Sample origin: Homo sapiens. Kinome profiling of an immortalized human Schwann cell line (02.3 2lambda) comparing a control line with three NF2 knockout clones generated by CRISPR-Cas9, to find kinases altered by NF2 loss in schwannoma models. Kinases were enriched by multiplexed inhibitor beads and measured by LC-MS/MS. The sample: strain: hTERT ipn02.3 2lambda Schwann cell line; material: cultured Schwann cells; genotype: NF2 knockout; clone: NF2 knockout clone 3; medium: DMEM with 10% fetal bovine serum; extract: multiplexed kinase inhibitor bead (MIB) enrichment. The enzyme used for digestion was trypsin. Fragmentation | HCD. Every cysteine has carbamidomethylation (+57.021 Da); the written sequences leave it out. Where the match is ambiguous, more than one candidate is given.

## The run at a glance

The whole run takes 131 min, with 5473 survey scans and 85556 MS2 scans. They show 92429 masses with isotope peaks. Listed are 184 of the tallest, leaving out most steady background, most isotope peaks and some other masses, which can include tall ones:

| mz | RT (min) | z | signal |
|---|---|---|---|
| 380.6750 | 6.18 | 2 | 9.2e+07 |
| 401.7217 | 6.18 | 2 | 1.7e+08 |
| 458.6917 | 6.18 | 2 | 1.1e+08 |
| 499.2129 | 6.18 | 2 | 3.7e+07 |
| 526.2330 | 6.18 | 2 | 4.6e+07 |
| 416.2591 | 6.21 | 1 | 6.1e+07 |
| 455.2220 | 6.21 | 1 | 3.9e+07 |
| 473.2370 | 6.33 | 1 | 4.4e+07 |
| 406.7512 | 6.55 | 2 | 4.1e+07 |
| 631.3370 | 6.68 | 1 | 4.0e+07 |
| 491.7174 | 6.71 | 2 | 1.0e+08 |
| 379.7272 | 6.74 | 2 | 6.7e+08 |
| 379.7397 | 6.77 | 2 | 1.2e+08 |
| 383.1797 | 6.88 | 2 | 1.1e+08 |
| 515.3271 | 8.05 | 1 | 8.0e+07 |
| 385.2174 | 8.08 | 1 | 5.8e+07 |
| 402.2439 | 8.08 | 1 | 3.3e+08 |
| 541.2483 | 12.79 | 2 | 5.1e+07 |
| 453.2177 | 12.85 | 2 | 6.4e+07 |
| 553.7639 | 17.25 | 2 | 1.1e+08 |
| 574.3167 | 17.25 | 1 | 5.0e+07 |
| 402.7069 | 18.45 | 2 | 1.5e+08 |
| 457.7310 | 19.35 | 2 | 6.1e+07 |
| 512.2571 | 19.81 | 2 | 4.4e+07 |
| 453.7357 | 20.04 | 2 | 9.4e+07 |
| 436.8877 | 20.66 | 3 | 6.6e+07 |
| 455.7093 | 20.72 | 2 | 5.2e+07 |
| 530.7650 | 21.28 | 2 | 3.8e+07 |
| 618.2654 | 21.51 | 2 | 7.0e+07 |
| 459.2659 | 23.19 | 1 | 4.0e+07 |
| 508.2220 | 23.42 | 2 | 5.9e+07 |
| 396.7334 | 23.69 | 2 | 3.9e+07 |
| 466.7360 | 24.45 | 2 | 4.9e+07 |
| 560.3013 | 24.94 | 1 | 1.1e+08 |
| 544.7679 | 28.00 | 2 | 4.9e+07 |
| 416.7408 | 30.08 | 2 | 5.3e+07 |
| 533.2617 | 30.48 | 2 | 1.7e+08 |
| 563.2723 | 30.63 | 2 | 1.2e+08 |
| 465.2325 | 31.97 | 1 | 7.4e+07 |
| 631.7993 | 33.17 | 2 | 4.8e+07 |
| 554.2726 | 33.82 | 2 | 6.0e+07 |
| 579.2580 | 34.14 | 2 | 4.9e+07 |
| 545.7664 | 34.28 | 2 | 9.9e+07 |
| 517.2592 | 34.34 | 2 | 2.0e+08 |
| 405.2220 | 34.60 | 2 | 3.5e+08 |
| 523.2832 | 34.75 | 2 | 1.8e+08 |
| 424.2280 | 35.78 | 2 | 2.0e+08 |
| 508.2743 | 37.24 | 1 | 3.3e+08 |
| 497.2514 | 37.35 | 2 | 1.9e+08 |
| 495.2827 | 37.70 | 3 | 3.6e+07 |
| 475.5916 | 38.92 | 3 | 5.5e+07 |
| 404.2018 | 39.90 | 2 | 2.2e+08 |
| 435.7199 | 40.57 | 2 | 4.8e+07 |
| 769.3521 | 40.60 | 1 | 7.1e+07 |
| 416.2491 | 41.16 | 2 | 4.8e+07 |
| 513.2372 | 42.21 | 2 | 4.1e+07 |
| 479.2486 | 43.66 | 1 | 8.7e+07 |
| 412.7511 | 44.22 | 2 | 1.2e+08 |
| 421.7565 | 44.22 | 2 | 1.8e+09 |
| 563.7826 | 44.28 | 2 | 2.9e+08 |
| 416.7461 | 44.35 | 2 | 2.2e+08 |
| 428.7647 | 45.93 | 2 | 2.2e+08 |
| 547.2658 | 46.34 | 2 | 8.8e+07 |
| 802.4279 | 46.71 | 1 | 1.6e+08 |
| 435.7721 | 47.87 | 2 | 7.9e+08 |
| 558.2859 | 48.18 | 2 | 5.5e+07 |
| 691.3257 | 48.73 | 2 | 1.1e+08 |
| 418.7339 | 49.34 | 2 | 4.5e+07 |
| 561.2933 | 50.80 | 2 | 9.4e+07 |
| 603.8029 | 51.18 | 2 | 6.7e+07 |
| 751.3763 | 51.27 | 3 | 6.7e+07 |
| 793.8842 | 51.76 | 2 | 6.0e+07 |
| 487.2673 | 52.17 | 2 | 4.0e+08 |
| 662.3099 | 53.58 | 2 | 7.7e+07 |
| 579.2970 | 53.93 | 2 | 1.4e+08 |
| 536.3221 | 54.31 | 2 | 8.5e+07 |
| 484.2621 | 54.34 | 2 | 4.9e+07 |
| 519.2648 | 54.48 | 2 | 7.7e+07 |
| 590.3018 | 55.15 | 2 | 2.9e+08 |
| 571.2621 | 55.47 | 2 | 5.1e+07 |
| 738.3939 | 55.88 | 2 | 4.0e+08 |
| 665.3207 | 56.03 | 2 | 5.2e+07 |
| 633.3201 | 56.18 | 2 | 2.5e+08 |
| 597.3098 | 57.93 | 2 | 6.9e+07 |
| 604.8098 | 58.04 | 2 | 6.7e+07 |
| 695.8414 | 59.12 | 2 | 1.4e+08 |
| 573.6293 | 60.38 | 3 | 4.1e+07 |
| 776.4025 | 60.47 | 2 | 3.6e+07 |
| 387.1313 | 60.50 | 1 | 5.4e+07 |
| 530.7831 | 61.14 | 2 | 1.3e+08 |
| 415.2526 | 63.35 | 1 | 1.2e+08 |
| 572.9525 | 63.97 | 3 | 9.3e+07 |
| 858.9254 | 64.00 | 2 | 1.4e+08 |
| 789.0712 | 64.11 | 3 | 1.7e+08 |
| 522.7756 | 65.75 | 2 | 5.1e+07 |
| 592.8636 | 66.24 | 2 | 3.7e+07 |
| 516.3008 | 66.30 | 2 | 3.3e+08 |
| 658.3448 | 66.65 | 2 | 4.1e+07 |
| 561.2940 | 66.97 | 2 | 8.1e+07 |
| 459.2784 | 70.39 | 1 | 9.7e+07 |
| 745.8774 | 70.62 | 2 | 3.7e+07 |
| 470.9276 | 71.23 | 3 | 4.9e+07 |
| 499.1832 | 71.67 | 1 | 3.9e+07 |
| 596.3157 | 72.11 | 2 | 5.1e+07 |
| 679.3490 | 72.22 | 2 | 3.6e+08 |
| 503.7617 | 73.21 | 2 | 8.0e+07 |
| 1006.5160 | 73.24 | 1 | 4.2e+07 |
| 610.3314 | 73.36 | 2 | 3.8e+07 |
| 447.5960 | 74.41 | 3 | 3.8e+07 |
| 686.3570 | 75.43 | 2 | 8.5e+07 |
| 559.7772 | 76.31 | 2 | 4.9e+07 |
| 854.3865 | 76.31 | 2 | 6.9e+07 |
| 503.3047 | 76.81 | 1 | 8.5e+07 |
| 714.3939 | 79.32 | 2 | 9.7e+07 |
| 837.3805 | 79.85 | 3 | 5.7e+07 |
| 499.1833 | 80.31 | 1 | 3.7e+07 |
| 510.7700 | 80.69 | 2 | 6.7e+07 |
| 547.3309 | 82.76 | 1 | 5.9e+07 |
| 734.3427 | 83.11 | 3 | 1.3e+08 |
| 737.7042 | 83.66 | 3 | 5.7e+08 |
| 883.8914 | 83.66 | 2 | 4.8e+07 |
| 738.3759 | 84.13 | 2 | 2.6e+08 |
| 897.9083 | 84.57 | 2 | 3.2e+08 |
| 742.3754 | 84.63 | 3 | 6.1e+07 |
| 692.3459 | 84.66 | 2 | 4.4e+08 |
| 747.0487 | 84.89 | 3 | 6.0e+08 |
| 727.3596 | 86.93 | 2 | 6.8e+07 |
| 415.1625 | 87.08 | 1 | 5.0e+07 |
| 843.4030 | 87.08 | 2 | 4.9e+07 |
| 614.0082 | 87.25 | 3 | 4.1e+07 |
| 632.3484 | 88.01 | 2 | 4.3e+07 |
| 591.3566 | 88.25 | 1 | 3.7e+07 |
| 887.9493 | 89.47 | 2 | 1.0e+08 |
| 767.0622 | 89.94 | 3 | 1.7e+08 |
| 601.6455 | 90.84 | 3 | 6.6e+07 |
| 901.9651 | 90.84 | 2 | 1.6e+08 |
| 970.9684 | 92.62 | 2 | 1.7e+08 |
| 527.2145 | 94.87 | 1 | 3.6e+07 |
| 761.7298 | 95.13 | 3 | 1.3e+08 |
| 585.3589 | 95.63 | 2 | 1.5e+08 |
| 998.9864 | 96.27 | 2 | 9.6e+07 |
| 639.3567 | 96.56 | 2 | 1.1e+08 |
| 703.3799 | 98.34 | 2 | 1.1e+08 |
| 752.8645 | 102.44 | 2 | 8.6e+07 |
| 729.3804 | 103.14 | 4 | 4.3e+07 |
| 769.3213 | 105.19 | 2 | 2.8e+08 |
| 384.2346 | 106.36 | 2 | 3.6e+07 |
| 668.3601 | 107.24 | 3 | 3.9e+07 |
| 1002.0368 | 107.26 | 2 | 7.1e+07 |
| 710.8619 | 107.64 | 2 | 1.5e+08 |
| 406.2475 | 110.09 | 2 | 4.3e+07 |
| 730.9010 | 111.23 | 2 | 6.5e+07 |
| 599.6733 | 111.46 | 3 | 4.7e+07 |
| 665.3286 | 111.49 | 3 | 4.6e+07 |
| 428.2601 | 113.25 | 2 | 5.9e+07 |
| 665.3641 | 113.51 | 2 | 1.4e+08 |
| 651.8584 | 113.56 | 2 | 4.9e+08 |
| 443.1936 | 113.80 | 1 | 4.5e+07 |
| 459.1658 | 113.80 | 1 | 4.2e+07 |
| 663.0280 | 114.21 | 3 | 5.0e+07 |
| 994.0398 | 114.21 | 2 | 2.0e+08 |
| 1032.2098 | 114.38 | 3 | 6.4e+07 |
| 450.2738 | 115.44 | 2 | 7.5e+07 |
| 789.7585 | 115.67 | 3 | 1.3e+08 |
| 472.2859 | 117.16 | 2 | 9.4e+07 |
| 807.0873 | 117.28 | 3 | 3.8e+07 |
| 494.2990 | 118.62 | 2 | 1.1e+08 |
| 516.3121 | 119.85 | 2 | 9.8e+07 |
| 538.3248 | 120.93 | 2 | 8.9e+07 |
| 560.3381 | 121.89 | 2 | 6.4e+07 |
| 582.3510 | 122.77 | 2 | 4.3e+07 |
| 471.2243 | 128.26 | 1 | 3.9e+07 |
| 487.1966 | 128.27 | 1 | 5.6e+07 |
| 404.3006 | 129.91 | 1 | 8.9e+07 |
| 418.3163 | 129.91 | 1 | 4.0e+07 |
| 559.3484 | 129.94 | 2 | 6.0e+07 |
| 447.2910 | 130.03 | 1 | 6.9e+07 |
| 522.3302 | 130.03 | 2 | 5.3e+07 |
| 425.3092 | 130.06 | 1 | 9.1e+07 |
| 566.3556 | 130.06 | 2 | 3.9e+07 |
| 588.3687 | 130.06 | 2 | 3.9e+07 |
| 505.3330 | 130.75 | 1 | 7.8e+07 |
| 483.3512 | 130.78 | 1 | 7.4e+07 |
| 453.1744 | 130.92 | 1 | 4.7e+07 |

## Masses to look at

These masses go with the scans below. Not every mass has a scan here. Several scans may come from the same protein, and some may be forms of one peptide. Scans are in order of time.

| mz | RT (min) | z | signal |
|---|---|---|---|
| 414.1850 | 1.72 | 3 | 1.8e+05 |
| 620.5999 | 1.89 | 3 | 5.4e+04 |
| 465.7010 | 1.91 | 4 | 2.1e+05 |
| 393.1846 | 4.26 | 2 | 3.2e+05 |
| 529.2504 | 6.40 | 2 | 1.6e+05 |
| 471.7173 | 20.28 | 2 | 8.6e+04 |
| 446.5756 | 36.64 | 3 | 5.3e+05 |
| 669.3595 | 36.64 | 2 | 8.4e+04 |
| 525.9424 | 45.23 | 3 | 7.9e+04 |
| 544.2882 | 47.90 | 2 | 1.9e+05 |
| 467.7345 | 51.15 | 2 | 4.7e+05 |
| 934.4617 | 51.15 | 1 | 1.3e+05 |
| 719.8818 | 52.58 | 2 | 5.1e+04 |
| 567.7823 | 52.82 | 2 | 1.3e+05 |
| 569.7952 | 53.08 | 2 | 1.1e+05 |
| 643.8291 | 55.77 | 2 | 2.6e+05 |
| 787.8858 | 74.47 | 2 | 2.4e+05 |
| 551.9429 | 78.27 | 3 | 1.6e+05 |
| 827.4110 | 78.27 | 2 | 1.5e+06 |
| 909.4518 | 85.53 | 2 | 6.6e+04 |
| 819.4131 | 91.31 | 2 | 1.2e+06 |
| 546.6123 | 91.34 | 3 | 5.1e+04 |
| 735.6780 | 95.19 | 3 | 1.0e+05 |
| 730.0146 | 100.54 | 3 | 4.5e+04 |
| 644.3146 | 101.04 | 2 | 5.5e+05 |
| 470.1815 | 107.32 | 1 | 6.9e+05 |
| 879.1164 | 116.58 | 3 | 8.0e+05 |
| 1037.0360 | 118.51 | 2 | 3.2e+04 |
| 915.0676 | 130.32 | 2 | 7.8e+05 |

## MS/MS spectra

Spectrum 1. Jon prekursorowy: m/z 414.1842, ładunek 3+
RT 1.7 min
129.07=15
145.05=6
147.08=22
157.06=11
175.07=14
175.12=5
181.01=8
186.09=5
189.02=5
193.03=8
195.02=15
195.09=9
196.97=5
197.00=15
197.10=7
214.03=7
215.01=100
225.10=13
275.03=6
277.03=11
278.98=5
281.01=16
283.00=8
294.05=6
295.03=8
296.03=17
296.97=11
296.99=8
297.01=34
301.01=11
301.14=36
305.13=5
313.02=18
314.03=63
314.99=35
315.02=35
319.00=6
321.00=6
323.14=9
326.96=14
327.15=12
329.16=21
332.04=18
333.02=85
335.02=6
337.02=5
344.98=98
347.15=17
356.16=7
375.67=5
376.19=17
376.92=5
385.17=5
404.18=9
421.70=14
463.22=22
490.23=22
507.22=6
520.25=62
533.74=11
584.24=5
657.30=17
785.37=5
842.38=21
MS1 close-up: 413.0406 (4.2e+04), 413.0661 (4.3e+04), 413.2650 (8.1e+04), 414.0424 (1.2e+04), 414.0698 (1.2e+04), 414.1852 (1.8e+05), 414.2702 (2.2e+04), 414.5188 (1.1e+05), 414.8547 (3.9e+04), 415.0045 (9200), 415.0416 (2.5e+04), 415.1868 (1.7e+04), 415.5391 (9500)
Interpreted peaks: 175.12: y1 +R, 376.19: y4 +GSG, 463.22: y5 +S, 520.25: y6 +G, 657.30: y7 +H, 329.16: y7²⁺, 785.37: y8 +Q, 842.38: y9 +G, 421.70: y9²⁺, 490.23: y10²⁺ +H, 327.15: y10³⁺, 533.74: y11²⁺ +S, 356.16: y11³⁺, 385.17: y12³⁺ +S, 175.07: b2 +SS, 584.24: b6, 157.06: b2-H2O, 147.08: a2, 323.14: internal HGQ
Best candidate: SSSHGQHGSGSGR, probability 99%

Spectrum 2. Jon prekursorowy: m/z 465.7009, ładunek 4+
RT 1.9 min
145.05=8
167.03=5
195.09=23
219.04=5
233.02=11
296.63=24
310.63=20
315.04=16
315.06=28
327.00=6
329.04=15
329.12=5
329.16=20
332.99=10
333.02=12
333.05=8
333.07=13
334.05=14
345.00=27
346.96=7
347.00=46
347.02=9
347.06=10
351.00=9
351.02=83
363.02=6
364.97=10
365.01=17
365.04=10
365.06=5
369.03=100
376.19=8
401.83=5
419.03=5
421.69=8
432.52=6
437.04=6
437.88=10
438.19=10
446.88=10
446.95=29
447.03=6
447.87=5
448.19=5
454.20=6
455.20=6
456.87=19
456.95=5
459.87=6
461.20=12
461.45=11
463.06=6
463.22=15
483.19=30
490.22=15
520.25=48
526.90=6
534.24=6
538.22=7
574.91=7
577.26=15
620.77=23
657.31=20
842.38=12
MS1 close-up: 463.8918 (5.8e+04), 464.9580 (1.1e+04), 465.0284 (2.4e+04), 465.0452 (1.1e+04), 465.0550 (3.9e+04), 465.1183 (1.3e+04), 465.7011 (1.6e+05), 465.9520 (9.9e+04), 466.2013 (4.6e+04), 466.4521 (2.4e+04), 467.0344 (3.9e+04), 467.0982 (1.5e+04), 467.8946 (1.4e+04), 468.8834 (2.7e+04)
Against scan 1, this peptide measures about 619.24 Da heavier. Recurring here: scan 1's y4, y5, y6, y7, y7²⁺, y9, y9²⁺ and y10²⁺.
Interpreted peaks: 376.19: y4, 463.22: y5 +S, 520.25: y6 +G, 657.31: y7 +H, 329.16: y7²⁺, 842.38: y9 +GQ, 421.69: y9²⁺, 490.22: y10²⁺ +H, 577.26: y12²⁺ +SS, 620.77: y13²⁺ +S, 459.87: y14³⁺ +H, 526.90: y17³⁺ +GSG, 574.91: y19³⁺ +GS, 195.09: b2 +HG, 483.19: b6, 310.63: b7²⁺ +H, 538.22: b12²⁺, 401.83: b13³⁺ +Q, 455.20: a6, 461.20: parent-H2O⁴⁺, 461.45: parent-NH3⁴⁺
Best candidate: HGSGSGHSSSHGQHGSGSGR, probability 99%

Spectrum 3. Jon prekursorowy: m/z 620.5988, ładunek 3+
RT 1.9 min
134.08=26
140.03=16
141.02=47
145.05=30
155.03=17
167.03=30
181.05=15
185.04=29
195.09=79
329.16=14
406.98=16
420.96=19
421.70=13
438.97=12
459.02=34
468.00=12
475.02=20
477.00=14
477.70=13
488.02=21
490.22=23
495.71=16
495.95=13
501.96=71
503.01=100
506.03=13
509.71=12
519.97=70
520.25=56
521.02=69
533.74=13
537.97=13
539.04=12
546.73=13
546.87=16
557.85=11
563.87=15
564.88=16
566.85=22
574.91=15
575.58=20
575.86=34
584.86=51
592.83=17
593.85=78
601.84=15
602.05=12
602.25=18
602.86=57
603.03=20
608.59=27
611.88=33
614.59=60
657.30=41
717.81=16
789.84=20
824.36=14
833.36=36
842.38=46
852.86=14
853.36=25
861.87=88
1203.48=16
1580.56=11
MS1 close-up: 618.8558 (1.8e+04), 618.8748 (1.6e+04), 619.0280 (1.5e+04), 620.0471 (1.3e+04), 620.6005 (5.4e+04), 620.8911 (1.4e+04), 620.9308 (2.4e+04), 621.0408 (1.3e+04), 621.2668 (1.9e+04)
The same neutral mass as scan 2, in a different charge state and at about the same time. Shared peaks include that scan's b2, y6, y7, y7²⁺, y9, y9²⁺, y10²⁺ and y19³⁺.
Interpreted peaks: 520.25: y6, 657.30: y7 +H, 329.16: y7²⁺, 842.38: y9 +GQ, 421.70: y9²⁺, 490.22: y10²⁺ +H, 533.74: y11²⁺ +S, 717.81: y15²⁺, 789.84: y17²⁺ +GS, 833.36: y18²⁺ +S, 861.87: y19²⁺ +G, 574.91: y19³⁺, 195.09: b2 +HG, 509.71: b11²⁺, 1203.48: b13 +GQ, 602.25: b13²⁺, 824.36: y18-H2O²⁺, 852.86: y19-H2O²⁺, 853.36: y19-NH3²⁺, 614.59: parent-H2O³⁺
Best candidate: HGSGSGHSSSHGQHGSGSGR, probability 90%

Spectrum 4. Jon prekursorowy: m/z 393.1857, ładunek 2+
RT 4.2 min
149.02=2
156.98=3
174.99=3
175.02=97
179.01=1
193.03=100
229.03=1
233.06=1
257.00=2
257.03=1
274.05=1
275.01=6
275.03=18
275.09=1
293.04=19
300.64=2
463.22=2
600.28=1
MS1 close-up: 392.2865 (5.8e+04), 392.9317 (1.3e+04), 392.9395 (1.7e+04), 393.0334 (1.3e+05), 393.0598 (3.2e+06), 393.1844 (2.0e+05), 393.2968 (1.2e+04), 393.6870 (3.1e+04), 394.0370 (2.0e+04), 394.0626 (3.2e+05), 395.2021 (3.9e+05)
Interpreted peaks: 463.22: y5, 600.28: y6 +H, 300.64: y6²⁺
Best candidate: GQHGSGSR, probability 60% or none of these, probability 40%

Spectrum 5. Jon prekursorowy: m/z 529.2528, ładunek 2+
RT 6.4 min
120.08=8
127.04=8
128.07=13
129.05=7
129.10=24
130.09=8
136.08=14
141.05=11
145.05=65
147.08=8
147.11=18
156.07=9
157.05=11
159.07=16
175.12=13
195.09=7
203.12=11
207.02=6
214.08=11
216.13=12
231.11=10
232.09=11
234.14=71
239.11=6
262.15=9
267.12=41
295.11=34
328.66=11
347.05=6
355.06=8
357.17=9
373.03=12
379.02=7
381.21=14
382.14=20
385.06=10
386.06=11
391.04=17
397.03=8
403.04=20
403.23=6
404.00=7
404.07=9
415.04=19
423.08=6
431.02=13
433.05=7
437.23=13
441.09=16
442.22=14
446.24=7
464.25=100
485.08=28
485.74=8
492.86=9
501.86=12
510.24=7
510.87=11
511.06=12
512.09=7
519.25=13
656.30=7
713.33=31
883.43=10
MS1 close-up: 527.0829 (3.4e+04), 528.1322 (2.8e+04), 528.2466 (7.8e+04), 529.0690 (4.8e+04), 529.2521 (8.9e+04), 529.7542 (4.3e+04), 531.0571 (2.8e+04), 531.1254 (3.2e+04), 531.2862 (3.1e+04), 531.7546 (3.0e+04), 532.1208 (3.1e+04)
Interpreted peaks: 175.12: y1 +R, 262.15: y2 +S, 519.25: y4 +QE, 656.30: y5 +H, 328.66: y5²⁺, 713.33: y6 +G, 357.17: y6²⁺, 883.43: y8 +GL, 442.22: y8²⁺, 485.74: y9²⁺ +S, 232.09: b3 +SSG, 214.08: b3-H2O, 147.08: a2
Best candidate: SSGLGHQESR, probability 99%

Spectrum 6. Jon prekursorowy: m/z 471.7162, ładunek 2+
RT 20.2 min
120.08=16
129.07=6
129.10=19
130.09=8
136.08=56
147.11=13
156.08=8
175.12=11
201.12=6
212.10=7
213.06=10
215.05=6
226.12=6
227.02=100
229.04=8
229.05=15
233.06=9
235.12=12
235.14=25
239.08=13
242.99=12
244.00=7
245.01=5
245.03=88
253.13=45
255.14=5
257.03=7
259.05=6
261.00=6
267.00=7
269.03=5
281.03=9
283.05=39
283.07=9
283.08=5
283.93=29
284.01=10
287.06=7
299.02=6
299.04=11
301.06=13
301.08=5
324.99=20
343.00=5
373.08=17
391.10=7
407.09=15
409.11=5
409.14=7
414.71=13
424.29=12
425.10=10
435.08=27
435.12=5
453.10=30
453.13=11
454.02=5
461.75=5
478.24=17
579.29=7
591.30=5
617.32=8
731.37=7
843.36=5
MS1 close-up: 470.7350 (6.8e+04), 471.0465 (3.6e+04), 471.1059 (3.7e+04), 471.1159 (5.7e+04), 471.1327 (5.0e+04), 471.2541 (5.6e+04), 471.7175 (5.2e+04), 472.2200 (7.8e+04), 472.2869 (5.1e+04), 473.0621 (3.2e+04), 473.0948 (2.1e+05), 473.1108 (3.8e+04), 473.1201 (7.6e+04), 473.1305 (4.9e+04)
Interpreted peaks: 156.08: y1 +H, 253.13: y2 +P, 478.24: y4 +PQ, 843.36: y7 +YSD, 235.12: y2-H2O, 235.14: a2, 136.08: Y immonium
Best candidate: VYSDPQPH, probability 65% or none of these, probability 35%

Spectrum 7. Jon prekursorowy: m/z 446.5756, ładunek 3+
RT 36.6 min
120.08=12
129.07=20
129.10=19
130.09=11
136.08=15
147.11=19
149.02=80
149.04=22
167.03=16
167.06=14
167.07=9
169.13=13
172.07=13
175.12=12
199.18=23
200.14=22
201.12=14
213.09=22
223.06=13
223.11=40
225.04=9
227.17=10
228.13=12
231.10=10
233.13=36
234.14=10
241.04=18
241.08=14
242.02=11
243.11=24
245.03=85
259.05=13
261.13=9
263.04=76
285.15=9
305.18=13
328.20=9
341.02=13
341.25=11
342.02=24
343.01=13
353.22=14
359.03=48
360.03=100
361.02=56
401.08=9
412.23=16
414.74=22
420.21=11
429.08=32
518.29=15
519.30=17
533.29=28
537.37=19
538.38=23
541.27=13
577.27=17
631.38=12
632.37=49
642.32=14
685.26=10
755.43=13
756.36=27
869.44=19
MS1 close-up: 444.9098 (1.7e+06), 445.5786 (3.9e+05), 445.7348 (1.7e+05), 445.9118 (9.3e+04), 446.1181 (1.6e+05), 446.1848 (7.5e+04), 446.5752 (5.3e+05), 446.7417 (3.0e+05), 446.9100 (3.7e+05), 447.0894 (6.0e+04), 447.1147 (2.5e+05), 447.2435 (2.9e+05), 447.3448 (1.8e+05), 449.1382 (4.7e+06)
Interpreted peaks: 147.11: y1 +K, 412.23: y4 +GHA, 541.27: y5 +E, 642.32: y6 +T, 756.36: y7 +N, 869.44: y8 +L, 129.07: b2 +AG, 243.11: b3 +N, 129.10: y1-H2O, 130.09: y1-NH3, 200.14: y2-H2O, 201.12: y2-NH3
Best candidate: AGNILLNTEGHAK, probability 90%

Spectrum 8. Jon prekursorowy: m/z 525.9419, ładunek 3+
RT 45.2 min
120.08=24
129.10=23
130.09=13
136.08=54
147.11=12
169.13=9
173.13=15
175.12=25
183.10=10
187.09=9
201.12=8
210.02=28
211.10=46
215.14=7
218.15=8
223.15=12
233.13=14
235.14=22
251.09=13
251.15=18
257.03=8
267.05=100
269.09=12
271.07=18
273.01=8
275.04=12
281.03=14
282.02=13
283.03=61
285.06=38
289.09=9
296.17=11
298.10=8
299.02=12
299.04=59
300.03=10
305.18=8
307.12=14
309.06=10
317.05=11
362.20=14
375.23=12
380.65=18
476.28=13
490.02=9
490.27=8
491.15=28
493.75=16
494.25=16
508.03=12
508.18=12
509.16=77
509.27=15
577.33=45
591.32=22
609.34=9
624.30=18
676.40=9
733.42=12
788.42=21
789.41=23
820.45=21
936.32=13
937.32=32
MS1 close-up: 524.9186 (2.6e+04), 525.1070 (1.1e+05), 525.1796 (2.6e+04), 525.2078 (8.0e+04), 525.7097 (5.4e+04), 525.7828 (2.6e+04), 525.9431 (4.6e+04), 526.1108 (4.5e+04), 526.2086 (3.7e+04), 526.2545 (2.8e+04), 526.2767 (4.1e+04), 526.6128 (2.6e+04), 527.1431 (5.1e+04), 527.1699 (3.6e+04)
Interpreted peaks: 175.12: y1 +R, 375.23: y3 +SL, 476.28: y4 +T, 577.33: y5 +T, 676.40: y6 +V, 733.42: y7 +G, 820.45: y8 +S, 251.15: b2 +HL, 609.34: b6, 591.32: b6-H2O, 296.17: b6-H2O²⁺, 223.15: a2
Best candidate: HLVSATM(ox)SGVTTSLR, probability 99%

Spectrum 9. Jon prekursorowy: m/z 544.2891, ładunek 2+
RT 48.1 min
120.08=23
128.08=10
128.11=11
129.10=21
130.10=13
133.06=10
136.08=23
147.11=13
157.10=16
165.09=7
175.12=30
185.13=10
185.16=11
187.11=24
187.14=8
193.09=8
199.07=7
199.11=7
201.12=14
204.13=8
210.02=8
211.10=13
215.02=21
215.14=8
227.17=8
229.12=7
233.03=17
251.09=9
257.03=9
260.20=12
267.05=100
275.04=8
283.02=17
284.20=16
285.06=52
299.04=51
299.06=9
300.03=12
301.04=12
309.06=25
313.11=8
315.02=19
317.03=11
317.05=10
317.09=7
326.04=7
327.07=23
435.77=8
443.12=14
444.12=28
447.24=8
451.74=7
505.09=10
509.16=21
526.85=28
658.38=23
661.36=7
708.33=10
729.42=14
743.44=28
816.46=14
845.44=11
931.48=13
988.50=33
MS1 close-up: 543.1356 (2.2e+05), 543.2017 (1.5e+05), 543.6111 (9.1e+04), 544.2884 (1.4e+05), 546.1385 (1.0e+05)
Interpreted peaks: 175.12: y1 +R, 658.38: y5, 729.42: y6 +A, 816.46: y7 +S, 931.48: y8 +D, 988.50: y9 +G, 157.10: b2 +VG, 129.10: a2
Best candidate: VGDSALQLER, probability 99%

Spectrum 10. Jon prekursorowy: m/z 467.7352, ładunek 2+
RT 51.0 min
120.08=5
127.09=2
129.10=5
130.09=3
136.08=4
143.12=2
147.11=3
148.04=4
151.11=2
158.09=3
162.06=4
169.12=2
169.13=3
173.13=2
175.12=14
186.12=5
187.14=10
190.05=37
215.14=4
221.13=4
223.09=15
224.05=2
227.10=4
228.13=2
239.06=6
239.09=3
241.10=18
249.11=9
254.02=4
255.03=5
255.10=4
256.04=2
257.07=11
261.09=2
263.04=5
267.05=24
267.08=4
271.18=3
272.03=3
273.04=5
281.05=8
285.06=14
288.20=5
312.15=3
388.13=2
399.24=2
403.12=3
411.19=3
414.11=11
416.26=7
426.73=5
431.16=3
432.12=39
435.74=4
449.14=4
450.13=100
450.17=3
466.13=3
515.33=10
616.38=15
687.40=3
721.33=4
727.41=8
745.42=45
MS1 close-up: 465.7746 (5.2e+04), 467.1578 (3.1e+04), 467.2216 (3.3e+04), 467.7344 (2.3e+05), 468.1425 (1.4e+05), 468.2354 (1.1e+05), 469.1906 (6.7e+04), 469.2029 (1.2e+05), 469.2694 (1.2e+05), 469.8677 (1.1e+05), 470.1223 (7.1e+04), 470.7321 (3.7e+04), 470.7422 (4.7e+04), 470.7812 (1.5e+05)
Interpreted peaks: 175.12: y1 +R, 288.20: y2 +L, 416.26: y3 +Q, 515.33: y4 +V, 616.38: y5 +T, 745.42: y6 +E, 190.05: b1 +(ac)-M(ox), 158.09: y1-NH3, 271.18: y2-NH3, 399.24: y3-NH3, 727.41: y6-H2O, 255.10: b2-CH4SO, 162.06: a1, 435.74: parent-CH4SO²⁺
Best candidate: (ac)-M(ox)ETVQLR, probability 99%

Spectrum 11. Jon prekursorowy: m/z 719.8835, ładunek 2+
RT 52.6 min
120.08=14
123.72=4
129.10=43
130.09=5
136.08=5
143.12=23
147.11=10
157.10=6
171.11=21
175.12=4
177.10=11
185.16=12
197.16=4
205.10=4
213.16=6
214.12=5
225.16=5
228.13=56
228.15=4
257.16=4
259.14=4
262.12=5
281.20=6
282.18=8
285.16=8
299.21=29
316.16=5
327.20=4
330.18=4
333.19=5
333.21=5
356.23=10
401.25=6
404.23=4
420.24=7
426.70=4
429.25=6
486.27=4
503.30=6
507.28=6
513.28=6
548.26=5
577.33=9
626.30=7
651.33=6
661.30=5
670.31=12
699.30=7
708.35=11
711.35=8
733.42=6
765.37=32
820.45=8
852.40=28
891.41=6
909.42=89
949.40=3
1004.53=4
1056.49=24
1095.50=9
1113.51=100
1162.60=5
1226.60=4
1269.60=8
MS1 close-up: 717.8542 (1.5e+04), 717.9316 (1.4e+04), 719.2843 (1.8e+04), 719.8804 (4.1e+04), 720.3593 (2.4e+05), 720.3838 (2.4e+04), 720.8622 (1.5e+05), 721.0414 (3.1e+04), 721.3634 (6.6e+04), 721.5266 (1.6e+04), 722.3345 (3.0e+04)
Against scan 8, the neutral mass is about 137.05 Da lighter. The peaks in common include scan 8's y1, y5, y7 and y8.
Interpreted peaks: 175.12: y1 +R, 577.33: y5, 733.42: y7 +GV, 820.45: y8 +S, 1226.60: y12, 213.16: b2 +LV, 1004.53: y10-CH4SO, 1162.60: y12-CH4SO, 282.18: b3-H2O, 185.16: a2
Best candidate: LVSATM(ox)SGVTTSLR, probability 60% or none of these, probability 40%

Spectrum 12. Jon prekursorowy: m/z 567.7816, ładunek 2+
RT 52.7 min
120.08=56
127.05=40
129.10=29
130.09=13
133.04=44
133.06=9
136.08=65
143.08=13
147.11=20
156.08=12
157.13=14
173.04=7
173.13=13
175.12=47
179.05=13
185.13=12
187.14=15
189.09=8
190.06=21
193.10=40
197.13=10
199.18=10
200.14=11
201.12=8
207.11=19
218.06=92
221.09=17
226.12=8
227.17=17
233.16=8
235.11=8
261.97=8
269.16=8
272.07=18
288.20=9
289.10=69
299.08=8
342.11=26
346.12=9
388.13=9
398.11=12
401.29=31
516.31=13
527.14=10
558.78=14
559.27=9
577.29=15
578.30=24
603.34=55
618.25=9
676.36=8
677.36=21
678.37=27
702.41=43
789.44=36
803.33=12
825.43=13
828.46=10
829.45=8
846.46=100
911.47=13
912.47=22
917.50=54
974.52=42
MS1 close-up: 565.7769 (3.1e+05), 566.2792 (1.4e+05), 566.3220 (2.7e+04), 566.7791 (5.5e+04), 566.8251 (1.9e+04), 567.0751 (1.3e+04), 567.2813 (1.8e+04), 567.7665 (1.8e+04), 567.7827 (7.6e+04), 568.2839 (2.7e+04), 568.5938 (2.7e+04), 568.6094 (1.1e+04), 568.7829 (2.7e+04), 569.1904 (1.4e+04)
Interpreted peaks: 175.12: y1 +R, 288.20: y2 +I, 401.29: y3 +I, 516.31: y4 +D, 603.34: y5 +S, 702.41: y6 +V, 789.44: y7 +S, 846.46: y8 +G, 917.50: y9 +A, 974.52: y10 +G, 218.06: b2 +CG, 289.10: b3 +A, 346.12: b4 +G, 828.46: y8-H2O, 133.04: a1, 190.06: a2, 558.78: parent-H2O²⁺, 559.27: parent-NH3²⁺, 199.18: internal II-CO, 227.17: internal II
Best candidate: CGAGSVSDIIR, probability 99%

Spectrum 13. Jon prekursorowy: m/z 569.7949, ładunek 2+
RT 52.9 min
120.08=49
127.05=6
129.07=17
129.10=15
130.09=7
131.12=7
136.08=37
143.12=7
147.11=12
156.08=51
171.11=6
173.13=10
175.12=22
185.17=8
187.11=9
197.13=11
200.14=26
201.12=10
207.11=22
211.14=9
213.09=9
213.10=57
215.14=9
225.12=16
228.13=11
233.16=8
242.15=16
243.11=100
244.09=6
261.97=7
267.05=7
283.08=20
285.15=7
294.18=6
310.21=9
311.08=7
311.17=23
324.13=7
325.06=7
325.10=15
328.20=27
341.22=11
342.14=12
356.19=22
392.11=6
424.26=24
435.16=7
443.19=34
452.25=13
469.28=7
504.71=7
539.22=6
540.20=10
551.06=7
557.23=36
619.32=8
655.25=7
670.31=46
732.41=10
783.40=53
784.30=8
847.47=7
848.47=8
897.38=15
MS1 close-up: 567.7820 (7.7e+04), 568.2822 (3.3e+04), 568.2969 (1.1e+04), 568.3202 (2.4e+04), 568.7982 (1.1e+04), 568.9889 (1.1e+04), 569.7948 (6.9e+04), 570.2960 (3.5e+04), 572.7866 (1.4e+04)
Against scan 7, this peptide measures about 199.13 Da lighter. Recurring here: scan 7's b2 and b3. Moved by the same mass: scan 7's y4 to 213.10 (y2 here), y5 to 342.14 (y3 here), y6 to 443.19 (y4 here), y7 to 557.23 (y5 here), y8 to 670.31 (y6 here).
Interpreted peaks: 156.08: y1 +H, 213.10: y2 +G, 342.14: y3 +E, 443.19: y4 +T, 557.23: y5 +N, 670.31: y6 +L, 783.40: y7 +L, 129.07: b2 +AG, 243.11: b3 +N, 356.19: b4 +I, 469.28: b5 +L, 324.13: y3-H2O, 539.22: y5-H2O, 540.20: y5-NH3, 452.25: b5-NH3, 328.20: a4, 200.14: internal NI-CO, 228.13: internal NI, 285.15: internal GNI, 341.22: internal NIL
Best candidate: AGNILLNTEGH, probability 99%

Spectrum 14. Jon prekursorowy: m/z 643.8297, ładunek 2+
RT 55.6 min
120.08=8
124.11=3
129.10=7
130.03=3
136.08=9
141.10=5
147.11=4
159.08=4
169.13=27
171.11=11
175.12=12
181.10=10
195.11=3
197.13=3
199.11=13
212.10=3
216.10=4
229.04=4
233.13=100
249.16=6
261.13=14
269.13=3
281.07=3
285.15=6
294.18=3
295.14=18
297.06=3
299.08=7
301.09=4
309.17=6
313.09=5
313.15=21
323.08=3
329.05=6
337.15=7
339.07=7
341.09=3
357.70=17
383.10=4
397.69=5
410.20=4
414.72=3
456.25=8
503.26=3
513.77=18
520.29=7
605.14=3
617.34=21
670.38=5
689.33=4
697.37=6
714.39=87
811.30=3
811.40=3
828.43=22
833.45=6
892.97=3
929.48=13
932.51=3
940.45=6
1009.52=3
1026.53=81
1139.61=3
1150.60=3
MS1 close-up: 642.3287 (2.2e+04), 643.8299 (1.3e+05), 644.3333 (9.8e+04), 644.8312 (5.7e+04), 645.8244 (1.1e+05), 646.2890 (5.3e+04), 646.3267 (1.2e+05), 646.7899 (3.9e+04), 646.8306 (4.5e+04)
Interpreted peaks: 175.12: y1 +R, 520.29: y4 +PTF, 617.34: y5 +P, 309.17: y5²⁺, 714.39: y6 +P, 357.70: y6²⁺, 828.43: y7 +N, 414.72: y7²⁺, 929.48: y8 +T, 1026.53: y9 +P, 513.77: y9²⁺, 1139.61: y10 +I, 261.13: b2 +M(ox)I, 503.26: y4-NH3, 697.37: y6-NH3, 811.40: y7-NH3, 1009.52: y9-NH3, 197.13: b2-CH4SO, 294.18: b3-CH4SO, 233.13: a2, 171.11: internal PT-CO, 181.10: internal PT-H2O, 195.11: internal PP, 199.11: internal PT, 212.10: internal NP, 216.10: internal TN, 295.14: internal PTN-H2O, 313.15: internal PTN, 410.20: internal PTNP, 120.08: F immonium
Best candidate: M(ox)IPTNPPPTFR, probability 99%

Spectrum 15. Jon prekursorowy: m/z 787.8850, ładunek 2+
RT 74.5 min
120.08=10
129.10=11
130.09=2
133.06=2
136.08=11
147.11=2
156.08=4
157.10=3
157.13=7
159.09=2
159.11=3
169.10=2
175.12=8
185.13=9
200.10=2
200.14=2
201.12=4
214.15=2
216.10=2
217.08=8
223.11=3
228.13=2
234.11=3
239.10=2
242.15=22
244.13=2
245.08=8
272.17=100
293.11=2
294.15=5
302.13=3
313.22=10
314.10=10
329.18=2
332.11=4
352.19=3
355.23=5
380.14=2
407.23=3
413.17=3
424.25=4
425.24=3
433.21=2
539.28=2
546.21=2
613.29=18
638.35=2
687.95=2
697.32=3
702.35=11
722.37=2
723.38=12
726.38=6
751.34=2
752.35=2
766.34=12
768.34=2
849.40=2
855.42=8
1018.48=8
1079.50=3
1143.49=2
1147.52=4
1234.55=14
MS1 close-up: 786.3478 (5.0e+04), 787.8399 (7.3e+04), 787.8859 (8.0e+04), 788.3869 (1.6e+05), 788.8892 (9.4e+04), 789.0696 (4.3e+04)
Interpreted peaks: 175.12: y1 +R, 272.17: y2 +P, 613.29: y5 +PED, 726.38: y6 +L, 855.42: y7 +E, 1018.48: y8 +Y, 1147.52: y9 +E, 1234.55: y10 +S, 185.13: b2 +LA, 242.15: b3 +G, 849.40: b8, 539.28: b6-H2O, 702.35: b7-H2O, 157.13: a2, 214.15: a3, 129.10: internal GV-CO, 157.10: internal GV, 217.08: internal SE, 228.13: internal AGV, 244.13: internal GVS, 245.08: internal ED, 293.11: internal EY, 380.14: internal SEY, 136.08: Y immonium
Best candidate: LAGVSEYELPEDPR, probability 99%

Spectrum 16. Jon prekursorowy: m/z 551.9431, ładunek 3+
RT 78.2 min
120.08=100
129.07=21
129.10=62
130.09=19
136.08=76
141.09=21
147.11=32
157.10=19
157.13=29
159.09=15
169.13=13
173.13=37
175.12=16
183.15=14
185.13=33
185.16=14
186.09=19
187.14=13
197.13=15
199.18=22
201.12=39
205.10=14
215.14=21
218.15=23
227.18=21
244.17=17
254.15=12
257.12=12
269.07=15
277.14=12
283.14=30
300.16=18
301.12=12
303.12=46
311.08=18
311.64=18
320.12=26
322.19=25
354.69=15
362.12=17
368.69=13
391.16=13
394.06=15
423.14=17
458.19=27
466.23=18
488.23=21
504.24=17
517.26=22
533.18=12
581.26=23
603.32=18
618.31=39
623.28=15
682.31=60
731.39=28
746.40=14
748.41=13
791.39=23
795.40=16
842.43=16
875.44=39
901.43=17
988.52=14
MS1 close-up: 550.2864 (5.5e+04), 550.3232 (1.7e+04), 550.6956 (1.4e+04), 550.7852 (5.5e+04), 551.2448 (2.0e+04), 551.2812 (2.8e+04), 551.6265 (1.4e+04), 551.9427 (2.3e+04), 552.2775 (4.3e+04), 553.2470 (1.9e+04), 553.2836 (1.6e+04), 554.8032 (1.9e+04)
Interpreted peaks: 147.11: y1 +K, 218.15: y2 +A, 466.23: y4 +TM(ox), 581.26: y5 +D, 682.31: y6 +T, 795.40: y7 +L, 185.13: b2 +LA, 300.16: b3 +D, 504.24: b5 +FG, 603.32: b6 +V, 129.10: y1-H2O, 130.09: y1-NH3, 201.12: y2-NH3, 517.26: y5-CH4SO, 618.31: y6-CH4SO, 731.39: y7-CH4SO, 157.13: a2, 257.12: internal AGQ, 320.12: internal DFG, 391.16: internal ADFG, 120.08: F immonium
Best candidate: LADFGVAGQLTDTM(ox)AK, probability 99%

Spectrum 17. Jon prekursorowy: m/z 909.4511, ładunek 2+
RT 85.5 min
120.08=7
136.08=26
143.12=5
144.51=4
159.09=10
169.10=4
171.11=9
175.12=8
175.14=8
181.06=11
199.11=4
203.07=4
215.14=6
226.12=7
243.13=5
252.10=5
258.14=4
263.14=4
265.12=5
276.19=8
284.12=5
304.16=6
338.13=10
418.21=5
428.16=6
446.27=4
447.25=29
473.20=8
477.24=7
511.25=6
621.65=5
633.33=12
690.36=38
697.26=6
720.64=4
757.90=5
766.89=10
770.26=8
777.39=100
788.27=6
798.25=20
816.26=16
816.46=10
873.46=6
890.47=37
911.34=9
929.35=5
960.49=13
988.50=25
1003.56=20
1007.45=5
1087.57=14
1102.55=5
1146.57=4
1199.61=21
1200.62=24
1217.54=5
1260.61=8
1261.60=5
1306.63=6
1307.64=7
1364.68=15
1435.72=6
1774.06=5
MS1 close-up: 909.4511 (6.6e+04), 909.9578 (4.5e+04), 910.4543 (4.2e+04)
Against scan 9, the neutral mass is about 730.32 Da heavier. Shared peaks include that scan's y1, y7 and y9.
Interpreted peaks: 175.12: y1 +R, 304.16: y2 +E, 816.46: y7, 988.50: y9 +GD, 1087.57: y10 +V, 1307.64: y12 +GY, 1364.68: y13 +G, 1435.72: y14 +A, 766.89: y15²⁺ +P, 171.11: b2 +GI, 511.25: b6, 143.12: a2, 258.14: a3, 226.12: internal PAG, 284.12: internal DPA, 136.08: Y immonium
Best candidate: GIDPAGGYVGDSALQLER, probability 99%

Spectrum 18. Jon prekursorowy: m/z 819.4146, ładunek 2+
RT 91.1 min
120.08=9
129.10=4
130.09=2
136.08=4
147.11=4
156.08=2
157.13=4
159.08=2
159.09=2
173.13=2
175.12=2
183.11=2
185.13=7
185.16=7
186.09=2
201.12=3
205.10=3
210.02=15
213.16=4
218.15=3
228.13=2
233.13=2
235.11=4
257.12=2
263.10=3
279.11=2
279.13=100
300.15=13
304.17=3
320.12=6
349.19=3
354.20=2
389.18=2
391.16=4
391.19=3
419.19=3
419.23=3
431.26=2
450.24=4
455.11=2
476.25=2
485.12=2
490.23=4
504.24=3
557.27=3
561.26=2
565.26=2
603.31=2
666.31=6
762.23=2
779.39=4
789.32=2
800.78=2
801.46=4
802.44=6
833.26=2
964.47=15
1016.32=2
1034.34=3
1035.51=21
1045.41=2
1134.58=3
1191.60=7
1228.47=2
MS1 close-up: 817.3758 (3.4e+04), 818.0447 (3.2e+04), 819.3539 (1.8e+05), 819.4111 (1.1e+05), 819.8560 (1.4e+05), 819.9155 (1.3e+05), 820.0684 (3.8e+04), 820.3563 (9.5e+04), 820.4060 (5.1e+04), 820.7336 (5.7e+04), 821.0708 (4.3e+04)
Compared with scan 16, the neutral mass is about 15.99 Da lighter. Shared peaks include that scan's b2, b3, b5, b6, y1 and y2. Shifted by that mass: that scan's y4 to 450.24, y5 to 565.26, y6 to 666.31, y7 to 779.39.
Interpreted peaks: 147.11: y1 +K, 218.15: y2 +A, 349.19: y3 +M, 450.24: y4 +T, 565.26: y5 +D, 666.31: y6 +T, 779.39: y7 +L, 964.47: y9 +GQ, 1035.51: y10 +A, 1134.58: y11 +V, 1191.60: y12 +G, 185.13: b2 +LA, 300.15: b3 +D, 504.24: b5 +FG, 603.31: b6 +V, 129.10: y1-H2O, 130.09: y1-NH3, 201.12: y2-NH3, 157.13: a2, 476.25: a5, 228.13: internal GVA, 257.12: internal AGQ, 304.17: internal FGV, 320.12: internal DFG, 391.16: internal ADFG, 419.19: internal DFGV, 120.08: F immonium
Best candidate: LADFGVAGQLTDTMAK, probability 99%

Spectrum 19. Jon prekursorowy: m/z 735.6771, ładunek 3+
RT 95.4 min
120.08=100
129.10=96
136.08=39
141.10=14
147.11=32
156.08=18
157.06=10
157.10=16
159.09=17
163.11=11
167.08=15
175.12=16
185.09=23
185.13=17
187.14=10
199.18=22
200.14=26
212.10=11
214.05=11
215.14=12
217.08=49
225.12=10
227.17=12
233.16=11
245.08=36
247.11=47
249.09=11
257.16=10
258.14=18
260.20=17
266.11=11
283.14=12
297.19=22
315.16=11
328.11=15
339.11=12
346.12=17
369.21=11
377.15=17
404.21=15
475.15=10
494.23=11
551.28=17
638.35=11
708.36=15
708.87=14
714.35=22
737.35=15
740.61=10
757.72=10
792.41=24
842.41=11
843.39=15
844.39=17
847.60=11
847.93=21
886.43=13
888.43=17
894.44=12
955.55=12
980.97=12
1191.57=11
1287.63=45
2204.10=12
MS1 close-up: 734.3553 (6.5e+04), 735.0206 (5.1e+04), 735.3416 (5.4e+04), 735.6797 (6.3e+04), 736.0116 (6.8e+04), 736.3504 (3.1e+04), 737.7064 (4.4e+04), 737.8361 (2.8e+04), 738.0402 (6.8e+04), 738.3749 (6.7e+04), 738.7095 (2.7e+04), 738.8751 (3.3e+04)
Interpreted peaks: 147.11: y1 +K, 404.21: y3 +EQ, 551.28: y4 +F, 714.35: y5 +Y, 843.39: y6 +E, 1287.63: y10, 792.41: y13²⁺ +PAK, 245.08: b2 +DE, 346.12: b3 +T, 129.10: y1-H2O, 257.16: y2-H2O, 258.14: y2-NH3, 847.93: y14-NH3²⁺, 328.11: b3-H2O, 475.15: b4-H2O, 217.08: a2, 297.19: internal PAK, 377.15: internal TM(ox)Q, 737.35: internal PSFLEY, 120.08: F immonium, 136.08: Y immonium, 844.39: y6+i
Best candidate: DETM(ox)QPAKPSFLEYFEQK selected as M+1, probability 95%

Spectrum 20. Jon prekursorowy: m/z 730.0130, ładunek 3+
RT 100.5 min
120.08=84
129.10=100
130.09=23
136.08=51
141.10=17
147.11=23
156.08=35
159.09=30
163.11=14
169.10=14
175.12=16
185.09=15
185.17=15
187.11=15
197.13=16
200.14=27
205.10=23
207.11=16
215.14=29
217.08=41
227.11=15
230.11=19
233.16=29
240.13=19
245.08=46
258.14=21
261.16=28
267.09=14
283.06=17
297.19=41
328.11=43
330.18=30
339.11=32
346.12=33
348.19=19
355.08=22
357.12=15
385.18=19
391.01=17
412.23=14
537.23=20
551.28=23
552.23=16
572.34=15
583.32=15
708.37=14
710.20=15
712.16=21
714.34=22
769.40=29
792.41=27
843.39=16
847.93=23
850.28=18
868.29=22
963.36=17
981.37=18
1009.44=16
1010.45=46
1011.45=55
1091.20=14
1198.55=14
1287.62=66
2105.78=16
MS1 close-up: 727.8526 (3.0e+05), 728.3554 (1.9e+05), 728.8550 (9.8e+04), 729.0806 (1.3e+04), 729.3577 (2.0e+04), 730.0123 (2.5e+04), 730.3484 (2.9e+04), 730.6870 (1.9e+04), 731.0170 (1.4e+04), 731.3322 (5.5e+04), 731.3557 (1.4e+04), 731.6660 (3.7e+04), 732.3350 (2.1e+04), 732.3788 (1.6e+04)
Interpreted peaks: 147.11: y1 +K, 551.28: y4 +FEQ, 714.34: y5 +Y, 843.39: y6 +E, 1287.62: y10, 708.37: y11²⁺ +K, 792.41: y13²⁺ +PA, 245.08: b2 +DE, 346.12: b3 +T, 129.10: y1-H2O, 130.09: y1-NH3, 258.14: y2-NH3, 847.93: y14-NH3²⁺, 328.11: b3-H2O, 217.08: a2, 297.19: internal PAK, 330.18: internal SFL-H2O, 348.19: internal SFL, 120.08: F immonium, 136.08: Y immonium
Best candidate: DETMQPAKPSFLEYFEQK, probability 99%

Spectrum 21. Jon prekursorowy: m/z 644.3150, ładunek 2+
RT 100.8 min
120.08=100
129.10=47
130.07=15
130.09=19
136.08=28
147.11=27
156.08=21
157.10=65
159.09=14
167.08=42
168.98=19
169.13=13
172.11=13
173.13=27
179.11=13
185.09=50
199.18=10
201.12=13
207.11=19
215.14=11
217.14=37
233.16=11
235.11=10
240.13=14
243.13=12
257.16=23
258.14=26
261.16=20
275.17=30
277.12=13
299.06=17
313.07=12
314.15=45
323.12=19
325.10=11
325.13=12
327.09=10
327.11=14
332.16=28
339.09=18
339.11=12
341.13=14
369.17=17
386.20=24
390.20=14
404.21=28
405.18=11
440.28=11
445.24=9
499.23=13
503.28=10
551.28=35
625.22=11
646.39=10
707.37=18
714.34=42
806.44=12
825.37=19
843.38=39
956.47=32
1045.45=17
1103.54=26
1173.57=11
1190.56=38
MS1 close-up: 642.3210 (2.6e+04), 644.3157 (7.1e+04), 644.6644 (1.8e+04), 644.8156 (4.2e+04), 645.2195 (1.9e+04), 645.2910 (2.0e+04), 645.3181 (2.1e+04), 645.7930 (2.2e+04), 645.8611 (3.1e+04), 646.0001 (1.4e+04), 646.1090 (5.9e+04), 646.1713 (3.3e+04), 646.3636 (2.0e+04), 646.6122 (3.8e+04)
Relative to scan 20, this peptide measures about 900.40 Da lighter. Recurring here: that scan's y1, y4, y5 and y6.
Interpreted peaks: 147.11: y1 +K, 275.17: y2 +Q, 404.21: y3 +E, 551.28: y4 +F, 714.34: y5 +Y, 843.38: y6 +E, 956.47: y7 +L, 1103.54: y8 +F, 1190.56: y9 +S, 185.09: b2 +PS, 332.16: b3 +F, 445.24: b4 +L, 129.10: y1-H2O, 130.09: y1-NH3, 257.16: y2-H2O, 258.14: y2-NH3, 386.20: y3-H2O, 825.37: y6-H2O, 167.08: b2-H2O, 314.15: b3-H2O, 157.10: a2, 207.11: internal SF-CO, 215.14: internal LE-CO, 235.11: internal SF, 243.13: internal LE, 277.12: internal FE, 390.20: internal FLE, 405.18: internal FEQ, 120.08: F immonium, 136.08: Y immonium
Best candidate: PSFLEYFEQK, probability 99%

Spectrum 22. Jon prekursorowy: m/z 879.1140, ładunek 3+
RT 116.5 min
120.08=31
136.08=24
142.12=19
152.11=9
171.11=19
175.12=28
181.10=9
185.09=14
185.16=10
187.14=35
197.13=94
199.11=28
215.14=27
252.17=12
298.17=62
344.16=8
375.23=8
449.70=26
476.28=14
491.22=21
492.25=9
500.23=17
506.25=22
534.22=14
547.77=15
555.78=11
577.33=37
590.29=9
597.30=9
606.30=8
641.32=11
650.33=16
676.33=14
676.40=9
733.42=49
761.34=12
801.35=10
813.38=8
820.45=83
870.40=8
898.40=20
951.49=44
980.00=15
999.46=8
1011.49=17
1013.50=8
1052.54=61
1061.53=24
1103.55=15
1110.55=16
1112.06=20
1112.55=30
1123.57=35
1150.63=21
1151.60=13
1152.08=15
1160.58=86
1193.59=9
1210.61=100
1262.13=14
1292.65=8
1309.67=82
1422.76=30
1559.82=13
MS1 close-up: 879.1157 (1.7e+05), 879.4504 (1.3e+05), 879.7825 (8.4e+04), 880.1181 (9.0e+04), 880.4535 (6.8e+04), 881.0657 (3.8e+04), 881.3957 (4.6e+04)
Relative to scan 8, this peptide measures about 1059.52 Da heavier. Recurring here: scan 8's y1, y3, y4, y5, y6, y7 and y8.
Interpreted peaks: 175.12: y1 +R, 375.23: y3 +SL, 476.28: y4 +T, 577.33: y5 +T, 676.40: y6 +V, 733.42: y7 +G, 820.45: y8 +S, 951.49: y9 +M, 1052.54: y10 +T, 1123.57: y11 +A, 1210.61: y12 +S, 1309.67: y13 +V, 1422.76: y14 +L, 1559.82: y15 +H, 980.00: y19²⁺, 1061.53: y20²⁺ +Y, 1112.06: y21²⁺ +T, 1160.58: y22²⁺ +P, 215.14: b2 +LT, 1193.59: y12-NH3, 597.30: y12-NH3²⁺, 1292.65: y13-NH3, 1103.55: y21-NH3²⁺, 1152.08: y22-NH3²⁺, 197.13: b2-H2O, 298.17: b3-H2O, 187.14: a2, 171.11: internal TP-CO, 181.10: internal TP-H2O, 199.11: internal TP, 534.22: internal PTYGD, 136.08: Y immonium, 1112.55: y21²⁺+i
Best candidate: LTTPTYGDLNHLVSATMSGVTTSLR, probability 99%

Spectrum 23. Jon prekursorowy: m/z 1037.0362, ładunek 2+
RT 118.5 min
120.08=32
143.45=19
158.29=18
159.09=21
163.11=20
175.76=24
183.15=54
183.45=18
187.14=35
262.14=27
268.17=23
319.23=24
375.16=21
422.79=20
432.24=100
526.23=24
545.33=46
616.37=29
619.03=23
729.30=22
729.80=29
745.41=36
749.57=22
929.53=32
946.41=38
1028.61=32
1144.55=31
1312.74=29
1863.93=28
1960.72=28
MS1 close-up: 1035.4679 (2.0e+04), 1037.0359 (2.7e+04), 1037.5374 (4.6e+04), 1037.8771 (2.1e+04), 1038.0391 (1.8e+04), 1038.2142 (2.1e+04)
Interpreted peaks: 262.14: y2 +DK, 432.24: y4 +GL, 545.33: y5 +I, 616.37: y6 +A, 745.41: y7 +E, 929.53: y9 +LA, 1028.61: y10 +V, 1312.74: y13 +GQV, 268.17: b3 +PLG, 946.41: b9, 1144.55: b11 +VV, 183.15: a2, 120.08: F immonium
Best candidate: PLGEGCFGQVVLAEAIGLDK, probability 99%

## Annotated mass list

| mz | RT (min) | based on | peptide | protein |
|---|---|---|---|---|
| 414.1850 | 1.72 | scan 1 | SSSHGQHGSGSGR | HRNR, a contaminant |
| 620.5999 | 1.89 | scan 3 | HGSGSGHSSSHGQHGSGSGR | HRNR, a contaminant |
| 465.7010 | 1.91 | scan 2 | HGSGSGHSSSHGQHGSGSGR | HRNR, a contaminant |
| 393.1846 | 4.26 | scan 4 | GQHGSGSR (uncertain) | HRNR, a contaminant, if the peptide is right |
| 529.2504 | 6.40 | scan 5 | SSGLGHQESR | HRNR, a contaminant |
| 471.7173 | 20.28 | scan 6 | VYSDPQPH (uncertain) | FGFR1, if the peptide is right |
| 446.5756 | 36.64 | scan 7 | AGNILLNTEGHAK | STK4 (or a close relative) |
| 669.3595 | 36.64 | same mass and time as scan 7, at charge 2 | AGNILLNTEGHAK | STK4 (or a close relative) |
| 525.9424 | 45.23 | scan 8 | HLVSATM(ox)SGVTTSLR | TUBB6 (or a close relative) |
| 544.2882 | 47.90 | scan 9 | VGDSALQLER | TUBB6 |
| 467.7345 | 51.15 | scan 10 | (ac)-M(ox)ETVQLR | STK4 |
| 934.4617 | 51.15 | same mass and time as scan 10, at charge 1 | (ac)-M(ox)ETVQLR | STK4 |
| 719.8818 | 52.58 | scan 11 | LVSATM(ox)SGVTTSLR (uncertain) | TUBB6 (or a close relative), if the peptide is right |
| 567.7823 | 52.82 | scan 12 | CGAGSVSDIIR | STK4 (or a close relative) |
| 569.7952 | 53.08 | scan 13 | AGNILLNTEGH | STK4 (or a close relative) |
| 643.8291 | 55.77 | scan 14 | M(ox)IPTNPPPTFR | STK4 (or a close relative) |
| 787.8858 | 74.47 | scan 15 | LAGVSEYELPEDPR | FGFR1 |
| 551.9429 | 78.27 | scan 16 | LADFGVAGQLTDTM(ox)AK | STK4 (or a close relative) |
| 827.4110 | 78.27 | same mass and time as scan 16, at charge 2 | LADFGVAGQLTDTM(ox)AK | STK4 (or a close relative) |
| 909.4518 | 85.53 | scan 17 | GIDPAGGYVGDSALQLER | TUBB6 |
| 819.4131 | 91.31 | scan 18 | LADFGVAGQLTDTMAK | STK4 (or a close relative) |
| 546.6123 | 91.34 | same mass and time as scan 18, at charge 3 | LADFGVAGQLTDTMAK | STK4 (or a close relative) |
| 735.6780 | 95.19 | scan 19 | DETM(ox)QPAKPSFLEYFEQK selected as M+1 | STK4 |
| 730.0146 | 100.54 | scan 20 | DETMQPAKPSFLEYFEQK | STK4 |
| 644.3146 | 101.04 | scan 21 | PSFLEYFEQK | STK4 |
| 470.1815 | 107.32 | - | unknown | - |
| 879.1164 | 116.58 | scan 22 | LTTPTYGDLNHLVSATMSGVTTSLR | TUBB6 |
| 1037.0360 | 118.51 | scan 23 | PLGEGCFGQVVLAEAIGLDK | FGFR1 |
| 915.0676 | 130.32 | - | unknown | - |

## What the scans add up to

- Scans 1, 2, 3 and 5: 3 peptides of Hornerin (HRNR, Q86YZ3), a common contaminant. These scans cover residues 581-590, 1255-1267 and 2188-2207 of its 2850 residues. Scan 4 may belong here too.
- Scans 7, 10, 12, 13, 14, 16, 18, 19, 20 and 21: 8 peptides of Serine/threonine-protein kinase 4 (STK4, Q13043). These scans cover residues 1-7, 105-115, 152-180, 235-245 and 385-402 of its 487 residues. 5 of the peptides could also come from a close relative.
- Scans 8, 9, 17 and 22: 4 peptides of Tubulin beta-6 chain (TUBB6, Q9BUF5). These scans cover residues 29-46 and 217-241 of its 446 residues. 1 of the peptides could also come from a close relative. Scan 11 may belong here too.
- Scans 15 and 23: 2 peptides of Fibroblast growth factor receptor 1 (FGFR1, P11362). These scans cover residues 457-470 and 483-502 of its 822 residues. Scan 6 may belong here too.